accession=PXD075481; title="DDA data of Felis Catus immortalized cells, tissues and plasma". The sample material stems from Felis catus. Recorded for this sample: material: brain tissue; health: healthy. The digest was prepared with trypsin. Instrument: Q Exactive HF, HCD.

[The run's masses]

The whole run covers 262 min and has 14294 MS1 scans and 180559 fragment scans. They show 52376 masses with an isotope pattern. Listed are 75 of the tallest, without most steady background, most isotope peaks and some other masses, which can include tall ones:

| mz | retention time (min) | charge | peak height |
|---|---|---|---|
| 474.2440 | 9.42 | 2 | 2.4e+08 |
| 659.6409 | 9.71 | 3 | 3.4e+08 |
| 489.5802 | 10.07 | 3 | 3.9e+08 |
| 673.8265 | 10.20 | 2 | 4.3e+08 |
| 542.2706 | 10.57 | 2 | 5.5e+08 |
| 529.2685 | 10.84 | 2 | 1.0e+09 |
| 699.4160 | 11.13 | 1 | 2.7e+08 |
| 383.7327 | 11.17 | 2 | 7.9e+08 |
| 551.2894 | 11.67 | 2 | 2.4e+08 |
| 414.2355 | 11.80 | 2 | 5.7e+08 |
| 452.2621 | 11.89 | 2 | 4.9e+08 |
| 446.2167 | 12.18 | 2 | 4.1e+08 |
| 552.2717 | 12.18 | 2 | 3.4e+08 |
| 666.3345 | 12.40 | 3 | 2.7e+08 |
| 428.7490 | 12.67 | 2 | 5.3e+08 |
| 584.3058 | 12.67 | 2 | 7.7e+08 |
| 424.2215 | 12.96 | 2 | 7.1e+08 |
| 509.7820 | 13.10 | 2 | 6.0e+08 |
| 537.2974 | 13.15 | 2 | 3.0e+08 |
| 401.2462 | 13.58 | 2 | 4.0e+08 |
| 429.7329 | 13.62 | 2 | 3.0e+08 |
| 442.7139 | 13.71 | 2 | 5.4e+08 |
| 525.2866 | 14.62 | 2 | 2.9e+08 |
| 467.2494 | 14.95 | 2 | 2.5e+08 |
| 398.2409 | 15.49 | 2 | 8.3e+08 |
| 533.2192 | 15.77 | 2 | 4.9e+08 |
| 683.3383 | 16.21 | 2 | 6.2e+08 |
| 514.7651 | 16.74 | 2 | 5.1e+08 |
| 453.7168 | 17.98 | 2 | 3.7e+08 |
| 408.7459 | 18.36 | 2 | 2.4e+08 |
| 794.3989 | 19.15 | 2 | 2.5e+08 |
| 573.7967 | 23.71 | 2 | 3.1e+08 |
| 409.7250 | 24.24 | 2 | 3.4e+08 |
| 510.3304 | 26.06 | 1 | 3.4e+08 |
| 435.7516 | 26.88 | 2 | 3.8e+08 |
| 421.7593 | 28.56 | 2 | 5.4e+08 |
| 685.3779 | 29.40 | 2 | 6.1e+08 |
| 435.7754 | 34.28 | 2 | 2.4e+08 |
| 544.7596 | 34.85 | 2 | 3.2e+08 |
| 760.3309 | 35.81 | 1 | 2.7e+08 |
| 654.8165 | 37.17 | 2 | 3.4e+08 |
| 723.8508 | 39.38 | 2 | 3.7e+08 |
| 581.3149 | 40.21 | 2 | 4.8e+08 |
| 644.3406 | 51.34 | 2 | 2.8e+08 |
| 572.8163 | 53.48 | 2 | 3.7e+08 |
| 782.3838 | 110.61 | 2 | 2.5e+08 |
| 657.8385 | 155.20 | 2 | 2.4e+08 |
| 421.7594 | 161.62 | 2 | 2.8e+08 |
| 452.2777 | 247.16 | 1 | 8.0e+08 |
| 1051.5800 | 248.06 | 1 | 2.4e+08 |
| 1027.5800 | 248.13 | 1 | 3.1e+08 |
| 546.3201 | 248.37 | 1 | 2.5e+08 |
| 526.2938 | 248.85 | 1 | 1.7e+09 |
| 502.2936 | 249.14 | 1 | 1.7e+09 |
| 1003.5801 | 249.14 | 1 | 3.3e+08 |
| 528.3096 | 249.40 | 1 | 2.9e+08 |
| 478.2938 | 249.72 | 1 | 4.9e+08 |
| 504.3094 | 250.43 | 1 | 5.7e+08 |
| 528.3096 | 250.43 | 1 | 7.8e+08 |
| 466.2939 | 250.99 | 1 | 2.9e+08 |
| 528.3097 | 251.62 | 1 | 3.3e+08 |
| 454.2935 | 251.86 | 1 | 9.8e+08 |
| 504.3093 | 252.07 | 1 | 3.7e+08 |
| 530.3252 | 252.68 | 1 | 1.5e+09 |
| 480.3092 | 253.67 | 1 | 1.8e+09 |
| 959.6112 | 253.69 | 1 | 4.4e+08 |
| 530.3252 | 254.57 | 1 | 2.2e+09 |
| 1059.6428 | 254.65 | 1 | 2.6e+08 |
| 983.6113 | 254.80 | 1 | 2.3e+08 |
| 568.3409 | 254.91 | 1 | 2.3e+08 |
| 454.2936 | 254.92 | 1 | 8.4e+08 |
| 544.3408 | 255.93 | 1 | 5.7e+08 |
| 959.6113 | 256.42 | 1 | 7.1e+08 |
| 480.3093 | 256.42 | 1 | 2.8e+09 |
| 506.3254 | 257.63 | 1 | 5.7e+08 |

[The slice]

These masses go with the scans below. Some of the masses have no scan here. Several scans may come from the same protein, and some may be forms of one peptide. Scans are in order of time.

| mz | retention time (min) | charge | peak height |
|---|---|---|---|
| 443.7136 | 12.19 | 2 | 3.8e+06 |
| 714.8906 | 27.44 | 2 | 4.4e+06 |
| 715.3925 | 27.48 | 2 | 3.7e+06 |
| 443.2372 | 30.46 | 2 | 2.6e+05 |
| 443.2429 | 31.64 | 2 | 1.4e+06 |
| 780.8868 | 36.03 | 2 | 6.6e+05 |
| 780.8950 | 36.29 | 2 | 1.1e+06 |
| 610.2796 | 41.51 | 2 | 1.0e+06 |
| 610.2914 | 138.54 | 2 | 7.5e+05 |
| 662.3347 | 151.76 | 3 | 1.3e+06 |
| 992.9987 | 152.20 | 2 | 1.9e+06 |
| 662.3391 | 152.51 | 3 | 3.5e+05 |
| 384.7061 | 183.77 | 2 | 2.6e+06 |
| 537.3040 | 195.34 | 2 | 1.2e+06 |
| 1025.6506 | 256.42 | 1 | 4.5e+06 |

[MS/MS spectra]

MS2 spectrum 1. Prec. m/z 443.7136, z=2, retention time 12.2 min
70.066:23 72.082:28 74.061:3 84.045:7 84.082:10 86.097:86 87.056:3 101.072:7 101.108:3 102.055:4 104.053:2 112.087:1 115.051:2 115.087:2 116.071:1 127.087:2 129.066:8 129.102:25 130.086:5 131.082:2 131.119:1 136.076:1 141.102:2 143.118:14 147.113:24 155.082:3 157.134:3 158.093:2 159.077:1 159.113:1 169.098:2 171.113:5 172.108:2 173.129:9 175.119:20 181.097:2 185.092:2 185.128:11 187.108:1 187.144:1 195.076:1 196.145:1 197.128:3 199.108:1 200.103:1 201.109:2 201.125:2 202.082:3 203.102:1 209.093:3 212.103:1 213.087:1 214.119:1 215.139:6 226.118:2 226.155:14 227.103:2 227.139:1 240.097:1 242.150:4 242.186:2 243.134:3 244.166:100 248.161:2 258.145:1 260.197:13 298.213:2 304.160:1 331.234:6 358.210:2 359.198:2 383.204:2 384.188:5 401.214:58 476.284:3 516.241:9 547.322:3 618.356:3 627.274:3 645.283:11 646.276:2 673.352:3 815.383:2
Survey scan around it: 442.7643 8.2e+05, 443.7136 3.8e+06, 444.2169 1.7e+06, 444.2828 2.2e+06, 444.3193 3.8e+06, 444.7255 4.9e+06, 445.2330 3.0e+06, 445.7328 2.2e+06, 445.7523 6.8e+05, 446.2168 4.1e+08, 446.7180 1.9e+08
Fragment ions: 175.119 is y1, 304.160 is y2, 401.214 is y3, 516.241 is y4, 645.283 is y5, 815.383 is y7, 129.066 is b2, 242.150 is b3, 158.093 is y1-17, 383.204 is y3-18, 384.188 is y3-17, 627.274 is y5-18, 101.072 is a2, 70.066 is immonium P, 84.045 is immonium E-18, 86.097 is immonium L/I, 102.055 is immonium E, 112.087 is immonium R-17
Proposed peptides:
- AGLEDPER 99%
Protein: Myosin heavy chain 10 (MYH10, A0ABI7YZ31)

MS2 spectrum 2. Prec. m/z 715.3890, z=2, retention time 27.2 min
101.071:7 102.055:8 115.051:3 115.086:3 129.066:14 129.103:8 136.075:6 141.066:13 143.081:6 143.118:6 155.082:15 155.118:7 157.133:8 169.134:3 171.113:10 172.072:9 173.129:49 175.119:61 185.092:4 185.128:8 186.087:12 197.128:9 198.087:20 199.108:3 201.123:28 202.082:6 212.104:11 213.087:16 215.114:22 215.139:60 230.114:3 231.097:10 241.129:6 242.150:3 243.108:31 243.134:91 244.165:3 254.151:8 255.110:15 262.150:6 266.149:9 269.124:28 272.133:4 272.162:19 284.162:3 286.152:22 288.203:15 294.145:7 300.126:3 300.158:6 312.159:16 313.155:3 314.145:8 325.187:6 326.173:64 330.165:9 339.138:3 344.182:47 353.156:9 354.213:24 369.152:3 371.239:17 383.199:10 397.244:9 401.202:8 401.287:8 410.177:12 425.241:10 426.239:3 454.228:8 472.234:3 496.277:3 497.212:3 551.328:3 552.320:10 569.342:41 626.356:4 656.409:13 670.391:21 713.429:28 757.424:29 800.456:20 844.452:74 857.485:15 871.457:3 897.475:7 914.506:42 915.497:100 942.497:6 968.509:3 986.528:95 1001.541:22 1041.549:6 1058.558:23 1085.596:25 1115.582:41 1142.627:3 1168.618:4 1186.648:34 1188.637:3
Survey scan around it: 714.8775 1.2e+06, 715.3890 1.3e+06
Fragment ions: 175.119 is y1, 371.239 is y3, 569.342 is y5, 670.391 is y6, 757.424 is y7, 844.452 is y8, 915.497 is y9, 986.528 is y10, 1085.596 is y11, 1186.648 is y12, 243.134 is b2, 344.182 is b3, 354.213 is y3-17, 551.328 is y5-18, 552.320 is y5-17, 897.475 is y9-18, 968.509 is y10-18, 326.173 is b3-18, 425.241 is b4-18, 496.277 is b5-18, 215.139 is a2, 115.086 is internal-AA-28, 143.081 is internal-AA, 143.118 is internal-VA-28, 169.134 is internal-PV-28, 171.113 is internal-VA, 173.129 is internal-TV-28, 197.128 is internal-PV, 199.108 is internal-TP, 201.123 is internal-TV, 212.104 is internal-AAS-18, 213.087 is internal-ET-18, 230.114 is internal-AAS, 231.097 is internal-ET, 242.150 is internal-VAA, 254.151 is internal-TVA-18, 272.162 is internal-TVA, 300.158 is internal-TPT, 330.165 is internal-ETV, 401.202 is internal-ETVA, 102.055 is immonium E
Proposed peptides:
- IETVAASSTPTPVR with an M+1 precursor 99%
Protein: ArfGAP with GTPase domain, ankyrin repeat and PH domain 3 (AGAP3, A0ABI8A2B6)

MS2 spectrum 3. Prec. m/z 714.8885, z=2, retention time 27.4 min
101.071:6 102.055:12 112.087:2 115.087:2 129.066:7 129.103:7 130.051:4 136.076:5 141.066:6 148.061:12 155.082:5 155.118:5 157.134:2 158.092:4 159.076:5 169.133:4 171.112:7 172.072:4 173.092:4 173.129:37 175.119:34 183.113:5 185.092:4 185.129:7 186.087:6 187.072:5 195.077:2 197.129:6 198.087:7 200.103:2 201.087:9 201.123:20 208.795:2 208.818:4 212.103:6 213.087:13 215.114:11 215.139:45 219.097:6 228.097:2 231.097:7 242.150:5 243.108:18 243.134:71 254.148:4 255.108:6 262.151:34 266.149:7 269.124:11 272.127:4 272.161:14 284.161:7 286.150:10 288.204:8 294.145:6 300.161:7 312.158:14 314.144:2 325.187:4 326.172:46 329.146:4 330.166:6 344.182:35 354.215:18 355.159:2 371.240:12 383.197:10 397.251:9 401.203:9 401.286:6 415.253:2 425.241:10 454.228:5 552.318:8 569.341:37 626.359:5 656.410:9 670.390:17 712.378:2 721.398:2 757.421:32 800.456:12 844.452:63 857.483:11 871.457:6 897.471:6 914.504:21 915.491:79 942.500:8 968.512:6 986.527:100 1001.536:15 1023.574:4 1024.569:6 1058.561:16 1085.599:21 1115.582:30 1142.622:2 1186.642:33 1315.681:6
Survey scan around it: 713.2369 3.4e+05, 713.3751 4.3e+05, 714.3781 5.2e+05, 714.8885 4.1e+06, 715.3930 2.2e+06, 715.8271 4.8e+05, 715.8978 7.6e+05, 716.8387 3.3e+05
Fragment ions: 175.119 is y1, 371.240 is y3, 569.341 is y5, 670.390 is y6, 757.421 is y7, 844.452 is y8, 915.491 is y9, 986.527 is y10, 1085.599 is y11, 1186.642 is y12, 1315.681 is y13, 243.134 is b2, 344.182 is b3, 158.092 is y1-17, 354.215 is y3-17, 552.318 is y5-17, 897.471 is y9-18, 968.512 is y10-18, 326.172 is b3-18, 425.241 is b4-18, 215.139 is a2, 141.066 is internal-AS-18, 159.076 is internal-AS, 169.133 is internal-PV-28, 171.112 is internal-VA, 173.129 is internal-TV-28, 183.113 is internal-TV-18, 197.129 is internal-PV, 201.123 is internal-TV, 213.087 is internal-ET-18, 231.097 is internal-ET, 242.150 is internal-VAA, 254.148 is internal-TVA-18, 272.161 is internal-TVA, 312.158 is internal-ETV-18, 330.166 is internal-ETV, 401.203 is internal-ETVA, 102.055 is immonium E, 112.087 is immonium R-17
Proposed peptides:
- IETVAASSTPTPVR 99%
Protein: ArfGAP with GTPase domain, ankyrin repeat and PH domain 3 (AGAP3, A0ABI8A2B6)
Apparently also in the isolation window: AGGGAGGSGGSGPSAILR [z=2] - 129.066 is b2, 186.087 is b3, 243.108 is b4, 288.204 is y2, 314.144 is b5, 401.286 is y3, 656.410 is y6, 857.483 is y9, 914.504 is y10, 1001.536 is y11, 1058.561 is y12, 1115.582 is y13

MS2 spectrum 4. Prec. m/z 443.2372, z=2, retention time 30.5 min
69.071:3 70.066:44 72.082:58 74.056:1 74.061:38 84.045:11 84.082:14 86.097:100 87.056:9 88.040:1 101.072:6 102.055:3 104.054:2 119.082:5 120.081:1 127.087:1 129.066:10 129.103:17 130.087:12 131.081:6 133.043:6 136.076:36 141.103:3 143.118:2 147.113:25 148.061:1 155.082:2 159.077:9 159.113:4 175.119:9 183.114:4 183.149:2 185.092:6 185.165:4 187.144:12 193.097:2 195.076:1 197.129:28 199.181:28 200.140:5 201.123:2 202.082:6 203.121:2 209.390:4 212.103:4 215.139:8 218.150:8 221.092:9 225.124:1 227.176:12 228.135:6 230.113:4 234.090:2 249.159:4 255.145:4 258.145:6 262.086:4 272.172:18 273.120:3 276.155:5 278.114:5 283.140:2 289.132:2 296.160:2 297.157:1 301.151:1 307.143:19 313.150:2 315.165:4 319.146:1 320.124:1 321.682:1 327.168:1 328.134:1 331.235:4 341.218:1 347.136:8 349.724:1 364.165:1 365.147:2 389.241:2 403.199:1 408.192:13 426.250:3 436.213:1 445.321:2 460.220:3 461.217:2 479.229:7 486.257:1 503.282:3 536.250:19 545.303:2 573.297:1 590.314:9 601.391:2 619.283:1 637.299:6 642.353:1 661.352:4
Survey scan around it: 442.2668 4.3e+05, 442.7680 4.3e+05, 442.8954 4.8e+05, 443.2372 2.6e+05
Fragment ions: 147.113 is y1, 276.155 is y2, 389.241 is y3, 503.282 is y4, 590.314 is y5, 661.352 is y6, 225.124 is b2, 296.160 is b3, 129.103 is y1-18, 130.087 is y1-17, 258.145 is y2-18, 486.257 is y4-17, 479.229 is b5-18, 84.045 is a1, 197.129 is a2, 273.120 is internal-ASN, 297.157 is internal-SNL-18, 315.165 is internal-SNL, 84.082 is immonium K-17, 86.097 is immonium L/I, 87.056 is immonium N, 101.072 is immonium Q, 102.055 is immonium E
Proposed peptides:
- [Gln->pyro-Glu]-QIASNLEK 99%
Protein: Myosin heavy chain 10 (MYH10, A0ABI7YZ31)

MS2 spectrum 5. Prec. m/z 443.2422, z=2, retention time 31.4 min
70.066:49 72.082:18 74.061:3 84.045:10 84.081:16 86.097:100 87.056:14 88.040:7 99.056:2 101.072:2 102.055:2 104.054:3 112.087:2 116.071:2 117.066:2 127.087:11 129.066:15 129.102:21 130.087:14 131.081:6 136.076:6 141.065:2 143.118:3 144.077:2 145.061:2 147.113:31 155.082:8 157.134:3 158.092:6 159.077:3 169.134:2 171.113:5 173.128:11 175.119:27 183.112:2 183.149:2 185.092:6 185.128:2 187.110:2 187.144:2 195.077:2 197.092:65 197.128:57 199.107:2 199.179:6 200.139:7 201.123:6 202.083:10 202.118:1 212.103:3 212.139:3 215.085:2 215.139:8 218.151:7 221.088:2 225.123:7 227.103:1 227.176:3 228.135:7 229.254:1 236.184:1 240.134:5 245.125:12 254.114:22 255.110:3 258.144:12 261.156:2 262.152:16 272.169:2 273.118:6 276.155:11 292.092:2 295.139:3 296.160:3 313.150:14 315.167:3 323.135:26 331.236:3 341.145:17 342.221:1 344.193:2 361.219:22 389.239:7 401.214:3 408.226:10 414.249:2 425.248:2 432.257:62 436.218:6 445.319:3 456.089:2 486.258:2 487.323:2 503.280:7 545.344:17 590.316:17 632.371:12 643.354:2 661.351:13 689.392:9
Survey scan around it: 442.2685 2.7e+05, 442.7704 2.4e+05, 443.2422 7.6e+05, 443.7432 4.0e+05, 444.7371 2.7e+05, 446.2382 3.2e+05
Same precursor as scan 4. Recurring here: that scan's b2, b3, y1, y2, y3, y4, y5 and y6.
Fragment ions: 147.113 is y1, 276.155 is y2, 389.239 is y3, 503.280 is y4, 590.316 is y5, 661.351 is y6, 225.123 is b2, 296.160 is b3, 129.102 is y1-18, 130.087 is y1-17, 258.144 is y2-18, 486.258 is y4-17, 84.045 is a1, 197.128 is a2, 255.110 is internal-ASN-18, 273.118 is internal-ASN, 315.167 is internal-SNL, 84.081 is immonium K-17, 86.097 is immonium L/I, 87.056 is immonium N, 101.072 is immonium Q, 102.055 is immonium E
Proposed peptides:
- [Gln->pyro-Glu]-QIASNLEK 99%
Protein: Myosin heavy chain 10 (MYH10, A0ABI7YZ31)

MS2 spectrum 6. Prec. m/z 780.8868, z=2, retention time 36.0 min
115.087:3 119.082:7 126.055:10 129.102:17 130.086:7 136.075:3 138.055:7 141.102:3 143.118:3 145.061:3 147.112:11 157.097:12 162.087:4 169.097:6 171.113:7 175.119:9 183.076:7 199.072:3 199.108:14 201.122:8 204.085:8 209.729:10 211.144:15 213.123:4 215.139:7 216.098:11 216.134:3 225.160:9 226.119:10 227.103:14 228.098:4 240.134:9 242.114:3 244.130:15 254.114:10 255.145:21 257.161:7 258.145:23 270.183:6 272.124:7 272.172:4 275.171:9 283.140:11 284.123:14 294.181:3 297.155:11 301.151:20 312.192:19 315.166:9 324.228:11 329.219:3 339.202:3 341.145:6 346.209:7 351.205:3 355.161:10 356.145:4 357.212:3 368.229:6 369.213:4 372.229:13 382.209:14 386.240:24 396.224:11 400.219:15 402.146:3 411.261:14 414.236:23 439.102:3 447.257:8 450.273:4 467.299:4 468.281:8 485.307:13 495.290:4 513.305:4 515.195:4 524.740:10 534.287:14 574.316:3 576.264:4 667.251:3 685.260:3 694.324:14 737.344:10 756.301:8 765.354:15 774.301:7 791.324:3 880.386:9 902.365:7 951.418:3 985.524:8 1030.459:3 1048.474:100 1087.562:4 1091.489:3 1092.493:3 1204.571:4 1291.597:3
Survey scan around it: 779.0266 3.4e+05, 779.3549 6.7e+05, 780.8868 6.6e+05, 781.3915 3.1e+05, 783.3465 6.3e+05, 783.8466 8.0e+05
Fragment ions: 147.112 is y1, 275.171 is y2, 346.209 is y3, 447.257 is y4, 534.287 is y5, 694.324 is y6, 765.354 is y7, 880.386 is y8, 951.418 is y9, 1048.474 is y10, 524.740 is y10(2+), 1204.571 is y12, 1291.597 is y13, 157.097 is b2, 270.183 is b3, 357.212 is b4, 414.236 is b5, 513.305 is b6, 130.086 is y1-17, 257.161 is y2-18, 258.145 is y2-17, 1030.459 is y10-18, 339.202 is b4-18, 396.224 is b5-18, 495.290 is b6-18, 129.102 is a2, 329.219 is a4, 386.240 is a5, 485.307 is a6, 226.119 is internal-SGV-18, 244.130 is internal-SGV, 283.140 is internal-TAQ-18, 284.123 is internal-PAD, 301.151 is internal-TAQ, 315.166 is internal-GLSG, 355.161 is internal-PADA, 515.195 is internal-PADAC[Carbamidomethyl]
Proposed peptides:
- VGLSGVPADAC[Carbamidomethyl]STAQK 99%
Protein: N-acylneuraminate cytidylyltransferase (CMAS, A0ABI7YXC5)

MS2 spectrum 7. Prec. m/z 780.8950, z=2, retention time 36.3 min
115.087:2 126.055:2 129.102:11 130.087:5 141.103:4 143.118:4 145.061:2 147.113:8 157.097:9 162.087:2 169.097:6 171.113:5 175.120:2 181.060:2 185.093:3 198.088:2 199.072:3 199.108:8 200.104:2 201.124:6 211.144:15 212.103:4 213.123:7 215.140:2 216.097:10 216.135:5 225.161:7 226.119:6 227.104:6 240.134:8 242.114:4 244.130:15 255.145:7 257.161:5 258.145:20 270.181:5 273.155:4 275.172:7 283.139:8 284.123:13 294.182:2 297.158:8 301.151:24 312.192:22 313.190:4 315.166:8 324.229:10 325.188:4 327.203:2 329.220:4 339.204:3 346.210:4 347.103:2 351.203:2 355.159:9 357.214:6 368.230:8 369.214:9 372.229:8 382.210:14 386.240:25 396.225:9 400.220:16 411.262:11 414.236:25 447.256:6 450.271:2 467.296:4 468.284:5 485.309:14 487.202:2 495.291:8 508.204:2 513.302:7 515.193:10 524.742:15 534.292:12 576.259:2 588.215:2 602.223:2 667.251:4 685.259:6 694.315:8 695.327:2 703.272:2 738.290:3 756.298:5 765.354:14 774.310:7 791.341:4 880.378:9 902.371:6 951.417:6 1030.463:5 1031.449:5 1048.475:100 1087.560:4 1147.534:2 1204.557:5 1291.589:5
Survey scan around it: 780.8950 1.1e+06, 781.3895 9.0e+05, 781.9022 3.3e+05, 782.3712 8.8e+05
Same precursor as scan 6 and at about the same time. The peaks in common include scan 6's y6, y7, y8, y9, y10, y10(2+), y12 and y13.
Fragment ions: 147.113 is y1, 275.172 is y2, 346.210 is y3, 447.256 is y4, 534.292 is y5, 694.315 is y6, 765.354 is y7, 880.378 is y8, 951.417 is y9, 1048.475 is y10, 524.742 is y10(2+), 1147.534 is y11, 1204.557 is y12, 1291.589 is y13, 157.097 is b2, 270.181 is b3, 357.214 is b4, 414.236 is b5, 513.302 is b6, 130.087 is y1-17, 257.161 is y2-18, 258.145 is y2-17, 1030.463 is y10-18, 1031.449 is y10-17, 339.204 is b4-18, 396.225 is b5-18, 495.291 is b6-18, 129.102 is a2, 329.220 is a4, 386.240 is a5, 485.309 is a6, 141.103 is internal-PA-28, 143.118 is internal-GL-28, 145.061 is internal-SG, 169.097 is internal-PA, 171.113 is internal-GL, 200.104 is internal-AQ, 201.124 is internal-LS, 226.119 is internal-SGV-18, 244.130 is internal-SGV, 283.139 is internal-TAQ-18, 284.123 is internal-PAD, 301.151 is internal-TAQ, 315.166 is internal-GLSG, 325.188 is internal-GVPA, 347.103 is internal-DAC[Carbamidomethyl], 355.159 is internal-PADA, 515.193 is internal-PADAC[Carbamidomethyl], 602.223 is internal-PADAC[Carbamidomethyl]S
Proposed peptides:
- VGLSGVPADAC[Carbamidomethyl]STAQK 99%
Protein: N-acylneuraminate cytidylyltransferase (CMAS, A0ABI7YXC5)

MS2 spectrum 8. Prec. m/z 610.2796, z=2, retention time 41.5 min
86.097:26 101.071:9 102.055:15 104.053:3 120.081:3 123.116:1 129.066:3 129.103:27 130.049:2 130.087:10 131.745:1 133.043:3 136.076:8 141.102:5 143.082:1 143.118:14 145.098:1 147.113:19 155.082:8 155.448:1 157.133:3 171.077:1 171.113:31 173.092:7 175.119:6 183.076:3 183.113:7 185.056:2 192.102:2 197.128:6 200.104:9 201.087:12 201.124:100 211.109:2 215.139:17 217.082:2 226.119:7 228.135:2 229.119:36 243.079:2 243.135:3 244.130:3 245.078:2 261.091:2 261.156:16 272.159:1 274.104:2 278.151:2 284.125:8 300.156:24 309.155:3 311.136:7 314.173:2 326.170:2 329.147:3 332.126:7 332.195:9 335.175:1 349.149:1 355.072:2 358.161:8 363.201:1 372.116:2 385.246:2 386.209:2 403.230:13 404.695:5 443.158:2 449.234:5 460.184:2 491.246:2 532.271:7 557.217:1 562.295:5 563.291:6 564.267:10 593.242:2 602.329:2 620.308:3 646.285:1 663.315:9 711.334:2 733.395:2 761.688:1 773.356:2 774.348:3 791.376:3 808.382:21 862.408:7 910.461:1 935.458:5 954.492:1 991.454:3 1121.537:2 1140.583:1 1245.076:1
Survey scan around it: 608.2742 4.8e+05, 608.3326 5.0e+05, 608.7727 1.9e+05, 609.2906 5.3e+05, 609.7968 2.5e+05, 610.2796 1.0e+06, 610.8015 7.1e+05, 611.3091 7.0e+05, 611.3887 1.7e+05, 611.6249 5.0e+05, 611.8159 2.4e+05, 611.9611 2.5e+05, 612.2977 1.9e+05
Fragment ions: 147.113 is y1, 261.156 is y2, 332.195 is y3, 403.230 is y4, 532.271 is y5, 663.315 is y6, 791.376 is y7, 862.408 is y8, 991.454 is y9, 229.119 is b2, 358.161 is b3, 129.103 is y1-18, 130.087 is y1-17, 244.130 is y2-17, 386.209 is y4-17, 646.285 is y6-17, 773.356 is y7-18, 774.348 is y7-17, 211.109 is b2-18, 201.124 is a2, 143.082 is internal-AA, 173.092 is internal-EA-28, 183.076 is internal-EA-18, 200.104 is internal-AQ, 201.087 is internal-EA, 215.139 is internal-LE-28, 243.079 is internal-ME-18, 243.135 is internal-LE, 261.091 is internal-ME, 311.136 is internal-EAQ-18, 314.173 is internal-LEA, 329.147 is internal-EAQ, 332.126 is internal-MEA, 460.184 is internal-EAQM, 86.097 is immonium L/I, 101.071 is immonium Q, 102.055 is immonium E, 104.053 is immonium M
Proposed peptides:
- DLEAQMEAANK 99%
Protein: Myosin heavy chain 10 (MYH10, A0ABI7YZ31)

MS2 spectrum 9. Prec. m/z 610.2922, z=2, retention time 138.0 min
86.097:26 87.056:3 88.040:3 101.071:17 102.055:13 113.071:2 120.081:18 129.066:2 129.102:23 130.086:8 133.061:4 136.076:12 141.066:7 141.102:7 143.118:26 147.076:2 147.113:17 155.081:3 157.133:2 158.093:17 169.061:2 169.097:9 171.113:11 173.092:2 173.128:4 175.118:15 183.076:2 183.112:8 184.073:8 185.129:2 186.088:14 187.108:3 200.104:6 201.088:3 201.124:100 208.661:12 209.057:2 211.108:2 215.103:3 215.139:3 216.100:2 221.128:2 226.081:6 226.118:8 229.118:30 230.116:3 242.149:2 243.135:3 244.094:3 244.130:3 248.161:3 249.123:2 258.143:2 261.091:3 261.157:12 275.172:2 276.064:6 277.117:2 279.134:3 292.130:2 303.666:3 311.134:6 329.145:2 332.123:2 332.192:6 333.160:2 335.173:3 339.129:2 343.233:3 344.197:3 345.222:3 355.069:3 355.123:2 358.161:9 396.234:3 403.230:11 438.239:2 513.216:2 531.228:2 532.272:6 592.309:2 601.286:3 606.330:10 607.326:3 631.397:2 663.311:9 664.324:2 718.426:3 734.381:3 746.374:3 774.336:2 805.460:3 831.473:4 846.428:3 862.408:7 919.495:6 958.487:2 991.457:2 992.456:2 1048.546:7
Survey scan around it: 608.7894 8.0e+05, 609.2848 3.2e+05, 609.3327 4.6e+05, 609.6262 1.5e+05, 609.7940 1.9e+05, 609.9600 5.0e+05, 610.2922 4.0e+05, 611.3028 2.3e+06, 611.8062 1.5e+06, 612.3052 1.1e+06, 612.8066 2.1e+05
The same precursor as scan 8, but 97 min later. The peaks in common include that scan's y1, y2, y3, y4, y5, y6, y8 and y9.
Fragment ions: 147.113 is y1, 261.157 is y2, 332.192 is y3, 403.230 is y4, 532.272 is y5, 663.311 is y6, 862.408 is y8, 991.457 is y9, 229.118 is b2, 358.161 is b3, 129.102 is y1-18, 130.086 is y1-17, 244.130 is y2-17, 211.108 is b2-18, 88.040 is a1, 201.124 is a2, 311.134 is internal-EAQ-18, 329.145 is internal-EAQ, 86.097 is immonium L/I, 87.056 is immonium N, 101.071 is immonium Q, 102.055 is immonium E, 992.456 is y9 13C
Proposed peptides:
- DLEAQMEAANK 99%
Protein: Myosin heavy chain 10 (MYH10, A0ABI7YZ31)

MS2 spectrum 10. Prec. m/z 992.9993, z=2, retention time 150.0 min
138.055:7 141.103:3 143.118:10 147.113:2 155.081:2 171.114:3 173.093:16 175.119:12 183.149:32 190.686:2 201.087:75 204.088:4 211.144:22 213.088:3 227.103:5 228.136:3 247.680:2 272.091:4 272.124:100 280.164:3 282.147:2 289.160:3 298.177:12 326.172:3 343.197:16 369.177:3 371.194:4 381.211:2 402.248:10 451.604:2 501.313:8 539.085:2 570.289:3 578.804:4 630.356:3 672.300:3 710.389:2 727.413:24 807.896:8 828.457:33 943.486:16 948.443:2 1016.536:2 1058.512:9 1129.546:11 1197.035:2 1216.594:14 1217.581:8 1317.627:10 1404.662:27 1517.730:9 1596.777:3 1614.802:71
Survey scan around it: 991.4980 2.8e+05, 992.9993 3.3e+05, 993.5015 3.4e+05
Fragment ions: 175.119 is y1, 289.160 is y2, 402.248 is y3, 501.313 is y4, 630.356 is y5, 727.413 is y6, 828.457 is y7, 943.486 is y8, 1058.512 is y9, 1129.546 is y10, 1216.594 is y11, 1317.627 is y12, 1404.662 is y13, 1517.730 is y14, 1614.802 is y15, 807.896 is y15(2+), 201.087 is b2, 272.124 is b3, 371.194 is b4, 710.389 is y6-17, 1596.777 is y15-18, 173.093 is a2, 343.197 is a4, 143.118 is internal-AV-28, 171.114 is internal-AV, 183.149 is internal-PL-28, 211.144 is internal-PL, 227.103 is internal-PE, 228.136 is internal-LN, 280.164 is internal-PLS-18, 298.177 is internal-PLS, 326.172 is internal-PEV
Proposed peptides:
- AEAVPLSTSADDTPEVLNR 99%
Protein: Phosphatidate cytidylyltransferase (CDS2, A0ABI7XMI4)

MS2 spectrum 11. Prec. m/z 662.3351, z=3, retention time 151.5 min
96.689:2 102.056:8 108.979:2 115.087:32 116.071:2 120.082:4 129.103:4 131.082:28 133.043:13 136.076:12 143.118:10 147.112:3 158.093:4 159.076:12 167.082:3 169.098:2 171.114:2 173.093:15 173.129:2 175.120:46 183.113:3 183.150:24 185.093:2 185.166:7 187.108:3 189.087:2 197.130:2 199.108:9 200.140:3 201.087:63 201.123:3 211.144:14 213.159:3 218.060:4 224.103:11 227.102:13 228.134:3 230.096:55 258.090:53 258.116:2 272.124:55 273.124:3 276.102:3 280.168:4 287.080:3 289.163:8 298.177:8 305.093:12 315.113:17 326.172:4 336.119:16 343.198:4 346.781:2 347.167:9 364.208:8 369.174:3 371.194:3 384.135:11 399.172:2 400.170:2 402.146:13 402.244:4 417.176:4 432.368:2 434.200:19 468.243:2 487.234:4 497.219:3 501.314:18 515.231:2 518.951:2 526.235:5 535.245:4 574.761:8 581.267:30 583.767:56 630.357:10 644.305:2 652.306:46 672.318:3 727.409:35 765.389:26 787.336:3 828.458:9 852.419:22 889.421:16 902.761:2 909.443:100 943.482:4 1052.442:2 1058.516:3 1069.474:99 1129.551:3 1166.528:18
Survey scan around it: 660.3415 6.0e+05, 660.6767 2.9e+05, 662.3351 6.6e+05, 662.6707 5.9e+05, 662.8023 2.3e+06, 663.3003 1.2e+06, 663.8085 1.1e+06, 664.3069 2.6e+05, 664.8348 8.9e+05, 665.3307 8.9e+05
The same neutral mass as scan 10, in a different charge state. Recurring here: that scan's y3, y4, y5, y6, y7, y8, y9 and y10.
Fragment ions: 175.120 is y1, 289.163 is y2, 402.244 is y3, 501.314 is y4, 630.357 is y5, 727.409 is y6, 364.208 is y6(2+), 828.458 is y7, 943.482 is y8, 1058.516 is y9, 1129.551 is y10, 201.087 is b2, 272.124 is b3, 371.194 is b4, 468.243 is b5, 158.093 is y1-17, 173.093 is a2, 343.198 is a4, 280.168 is internal-PLS-18, 298.177 is internal-PLS, 326.172 is internal-PEV, 102.056 is immonium E
Proposed peptides:
- AEAVPLSTSADDTPEVLNR 99%
Protein: Phosphatidate cytidylyltransferase (CDS2, A0ABI7XMI4)
Apparently also in the isolation window: SAPC[Carbamidomethyl]GSLAFSGDR [z=2] - 159.076 is b2, 347.167 is y3, 434.200 is y4, 581.267 is y5, 652.306 is y6, 765.389 is y7, 852.419 is y8, 909.443 is y9, 1069.474 is y10, 1166.528 is y11

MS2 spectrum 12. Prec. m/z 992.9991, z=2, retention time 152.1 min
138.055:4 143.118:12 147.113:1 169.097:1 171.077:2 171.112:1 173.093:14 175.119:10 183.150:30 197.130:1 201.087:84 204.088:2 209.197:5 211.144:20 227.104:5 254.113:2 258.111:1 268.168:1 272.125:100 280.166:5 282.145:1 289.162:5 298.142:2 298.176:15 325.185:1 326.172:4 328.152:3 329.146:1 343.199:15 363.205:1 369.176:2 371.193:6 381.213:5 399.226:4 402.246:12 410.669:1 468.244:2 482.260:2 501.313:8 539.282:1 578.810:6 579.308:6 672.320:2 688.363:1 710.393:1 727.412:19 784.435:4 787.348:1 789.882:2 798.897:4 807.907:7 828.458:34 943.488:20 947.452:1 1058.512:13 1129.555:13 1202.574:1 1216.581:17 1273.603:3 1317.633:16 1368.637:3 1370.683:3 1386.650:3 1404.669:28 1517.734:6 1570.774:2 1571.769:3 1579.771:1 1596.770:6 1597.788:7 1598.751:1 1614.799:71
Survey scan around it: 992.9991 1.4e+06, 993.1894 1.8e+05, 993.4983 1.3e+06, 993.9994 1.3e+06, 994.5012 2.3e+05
The same neutral mass as scan 11, at another charge. Shared peaks include scan 11's y2, y3, y4, y6, y7, y8, y9 and y10.
Fragment ions: 175.119 is y1, 289.162 is y2, 402.246 is y3, 501.313 is y4, 727.412 is y6, 828.458 is y7, 943.488 is y8, 1058.512 is y9, 1129.555 is y10, 1216.581 is y11, 1317.633 is y12, 1404.669 is y13, 1517.734 is y14, 1614.799 is y15, 807.907 is y15(2+), 201.087 is b2, 272.125 is b3, 371.193 is b4, 468.244 is b5, 1386.650 is y13-18, 798.897 is y15-18(2+), 254.113 is b3-18, 173.093 is a2, 343.199 is a4, 143.118 is internal-AV-28, 171.112 is internal-AV, 183.150 is internal-PL-28, 197.130 is internal-VP, 211.144 is internal-PL, 227.104 is internal-PE, 268.168 is internal-AVP, 280.166 is internal-PLS-18, 298.176 is internal-PLS, 326.172 is internal-PEV, 328.152 is internal-TPE, 399.226 is internal-PLST
Proposed peptides:
- AEAVPLSTSADDTPEVLNR 99%
Protein: Phosphatidate cytidylyltransferase (CDS2, A0ABI7XMI4)

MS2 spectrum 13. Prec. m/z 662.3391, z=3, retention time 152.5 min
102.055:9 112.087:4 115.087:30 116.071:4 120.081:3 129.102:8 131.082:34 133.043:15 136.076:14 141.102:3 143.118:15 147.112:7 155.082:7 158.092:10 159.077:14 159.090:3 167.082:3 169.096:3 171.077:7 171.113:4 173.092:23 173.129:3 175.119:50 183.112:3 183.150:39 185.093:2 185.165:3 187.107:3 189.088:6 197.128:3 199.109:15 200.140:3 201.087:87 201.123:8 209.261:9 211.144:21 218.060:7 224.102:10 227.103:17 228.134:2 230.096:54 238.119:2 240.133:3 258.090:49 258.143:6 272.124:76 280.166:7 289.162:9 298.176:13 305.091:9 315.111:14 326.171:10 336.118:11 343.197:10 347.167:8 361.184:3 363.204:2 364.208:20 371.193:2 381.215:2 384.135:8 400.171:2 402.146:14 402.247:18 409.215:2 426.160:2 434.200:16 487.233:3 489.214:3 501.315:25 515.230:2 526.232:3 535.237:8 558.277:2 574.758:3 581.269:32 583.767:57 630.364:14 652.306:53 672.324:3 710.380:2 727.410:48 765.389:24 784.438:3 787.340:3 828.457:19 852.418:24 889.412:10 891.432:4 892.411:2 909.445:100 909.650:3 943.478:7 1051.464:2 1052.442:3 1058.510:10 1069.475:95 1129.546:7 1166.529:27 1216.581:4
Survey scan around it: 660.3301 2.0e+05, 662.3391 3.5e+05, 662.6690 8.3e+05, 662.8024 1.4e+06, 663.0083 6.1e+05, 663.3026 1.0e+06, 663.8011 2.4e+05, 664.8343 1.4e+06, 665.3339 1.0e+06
Same neutral mass as scan 10, at another charge, but 2 min later. The peaks in common include that scan's y3, y4, y6, y7, y8, y9, y10 and y11.
Fragment ions: 175.119 is y1, 289.162 is y2, 402.247 is y3, 501.315 is y4, 727.410 is y6, 364.208 is y6(2+), 828.457 is y7, 943.478 is y8, 1058.510 is y9, 1129.546 is y10, 1216.581 is y11, 201.087 is b2, 272.124 is b3, 371.193 is b4, 158.092 is y1-17, 710.380 is y6-17, 173.092 is a2, 343.197 is a4, 280.166 is internal-PLS-18, 298.176 is internal-PLS, 326.171 is internal-PEV, 102.055 is immonium E, 112.087 is immonium R-17
Proposed peptides:
- AEAVPLSTSADDTPEVLNR 99%
Protein: Phosphatidate cytidylyltransferase (CDS2, A0ABI7XMI4)
Apparently also in the isolation window: SAPC[Carbamidomethyl]GSLAFSGDR [z=2] - 159.077 is b2, 347.167 is y3, 434.200 is y4, 581.269 is y5, 652.306 is y6, 765.389 is y7, 852.418 is y8, 909.445 is y9, 1069.475 is y10, 1166.529 is y11

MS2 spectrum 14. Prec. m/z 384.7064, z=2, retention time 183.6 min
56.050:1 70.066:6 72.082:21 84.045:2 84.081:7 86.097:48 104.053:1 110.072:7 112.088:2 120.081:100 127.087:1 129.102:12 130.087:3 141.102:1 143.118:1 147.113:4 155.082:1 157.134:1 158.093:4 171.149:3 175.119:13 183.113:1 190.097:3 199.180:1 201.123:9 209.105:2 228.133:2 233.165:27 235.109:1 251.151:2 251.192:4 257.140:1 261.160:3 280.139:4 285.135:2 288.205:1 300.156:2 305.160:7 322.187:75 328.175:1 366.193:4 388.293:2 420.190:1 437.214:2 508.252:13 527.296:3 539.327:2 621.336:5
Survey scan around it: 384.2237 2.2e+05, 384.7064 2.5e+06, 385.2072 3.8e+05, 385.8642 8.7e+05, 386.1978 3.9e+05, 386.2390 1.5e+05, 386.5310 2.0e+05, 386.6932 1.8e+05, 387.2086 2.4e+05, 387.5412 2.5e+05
Fragment ions: 147.113 is y1, 261.160 is y2, 209.105 is b2, 322.187 is b3, 508.252 is b5, 129.102 is y1-18, 130.087 is y1-17, 300.156 is internal-LEG, 84.045 is immonium E-18, 84.081 is immonium K-17, 86.097 is immonium L/I, 110.072 is immonium H
Proposed peptides:
- HALEGNK 75%
- anything else 25%
Protein: [histone H3]-lysine(27) N-trimethyltransferase (EZH1, A0ABI7X7N1), if the peptide is right

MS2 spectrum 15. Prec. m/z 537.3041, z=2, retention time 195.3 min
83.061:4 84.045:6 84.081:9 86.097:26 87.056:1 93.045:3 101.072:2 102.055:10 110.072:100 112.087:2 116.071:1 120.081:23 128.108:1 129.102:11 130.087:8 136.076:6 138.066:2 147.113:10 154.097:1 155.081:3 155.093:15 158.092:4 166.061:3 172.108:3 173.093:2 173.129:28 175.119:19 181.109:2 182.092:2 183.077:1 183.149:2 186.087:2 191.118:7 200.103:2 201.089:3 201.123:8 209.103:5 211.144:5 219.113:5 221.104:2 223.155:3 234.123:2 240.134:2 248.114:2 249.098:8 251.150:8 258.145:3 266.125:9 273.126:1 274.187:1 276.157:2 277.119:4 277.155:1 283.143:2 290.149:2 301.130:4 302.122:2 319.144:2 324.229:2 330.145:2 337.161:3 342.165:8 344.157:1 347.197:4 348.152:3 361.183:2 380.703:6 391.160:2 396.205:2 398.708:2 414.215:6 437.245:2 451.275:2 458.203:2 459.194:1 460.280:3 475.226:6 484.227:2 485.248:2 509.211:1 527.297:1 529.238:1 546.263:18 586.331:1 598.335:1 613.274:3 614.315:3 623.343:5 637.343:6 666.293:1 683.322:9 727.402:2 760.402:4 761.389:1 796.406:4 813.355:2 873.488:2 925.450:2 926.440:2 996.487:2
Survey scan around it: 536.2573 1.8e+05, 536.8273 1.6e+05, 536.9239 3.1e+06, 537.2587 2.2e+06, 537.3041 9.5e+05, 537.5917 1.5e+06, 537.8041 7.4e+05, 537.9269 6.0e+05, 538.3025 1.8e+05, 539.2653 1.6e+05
Fragment ions: 147.113 is y1, 276.157 is y2, 347.197 is y3, 460.280 is y4, 623.343 is y5, 760.402 is y6, 380.703 is y6(2+), 873.488 is y7, 437.245 is y7(2+), 201.123 is b2, 451.275 is b4, 727.402 is b6, 129.102 is y1-18, 130.087 is y1-17, 258.145 is y2-18, 173.129 is a2, 173.093 is internal-AE-28, 183.077 is internal-AE-18, 201.089 is internal-AE, 223.155 is internal-LH-28, 251.150 is internal-LH, 277.155 is internal-YI, 301.130 is internal-HY, 414.215 is internal-LHY, 527.297 is internal-ILHY, 84.045 is immonium E-18, 84.081 is immonium K-17, 86.097 is immonium L/I, 102.055 is immonium E, 110.072 is immonium H, 136.076 is immonium Y
Proposed peptides:
- SILHYIAEK 99%
Protein: glutathione transferase (GSTA4, A0ABI7YEF1)
Apparently also in the isolation window: HQAFEAELHANADR [z=3] - 175.119 is y1, 266.125 is b2, 290.149 is y2, 337.161 is b3, 361.183 is y3, 475.226 is y4, 546.263 is y5, 613.274 is b5, 683.322 is y6, 796.406 is y7, 813.355 is b7, 925.450 is y8, 926.440 is b8, 996.487 is y9

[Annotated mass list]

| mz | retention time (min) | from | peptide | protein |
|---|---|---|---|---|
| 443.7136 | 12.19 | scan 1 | AGLEDPER | MYH10 |
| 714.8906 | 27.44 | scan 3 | IETVAASSTPTPVR | AGAP3 |
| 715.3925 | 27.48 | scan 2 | IETVAASSTPTPVR with an M+1 precursor | AGAP3 |
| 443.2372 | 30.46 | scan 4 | [Gln->pyro-Glu]-QIASNLEK | MYH10 |
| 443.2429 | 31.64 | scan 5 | [Gln->pyro-Glu]-QIASNLEK | MYH10 |
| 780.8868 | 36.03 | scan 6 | VGLSGVPADAC[Carbamidomethyl]STAQK | CMAS |
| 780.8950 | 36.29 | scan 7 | VGLSGVPADAC[Carbamidomethyl]STAQK | CMAS |
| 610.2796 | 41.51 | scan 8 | DLEAQMEAANK | MYH10 |
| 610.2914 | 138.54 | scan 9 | DLEAQMEAANK | MYH10 |
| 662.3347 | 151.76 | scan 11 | AEAVPLSTSADDTPEVLNR | CDS2 |
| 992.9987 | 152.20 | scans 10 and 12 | AEAVPLSTSADDTPEVLNR | CDS2 |
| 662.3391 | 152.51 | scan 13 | AEAVPLSTSADDTPEVLNR | CDS2 |
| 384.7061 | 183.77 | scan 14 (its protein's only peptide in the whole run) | HALEGNK (uncertain) | EZH1, if the peptide is right (rests on one peptide) |
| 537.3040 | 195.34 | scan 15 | SILHYIAEK | GSTA4 |
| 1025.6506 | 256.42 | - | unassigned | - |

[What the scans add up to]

- Scans 1, 4, 5, 8 and 9: 3 peptides of Myosin heavy chain 10 (MYH10, A0ABI7YZ31). These scans cover residues 35-42, 1481-1488 and 1668-1678 of its 2016 residues.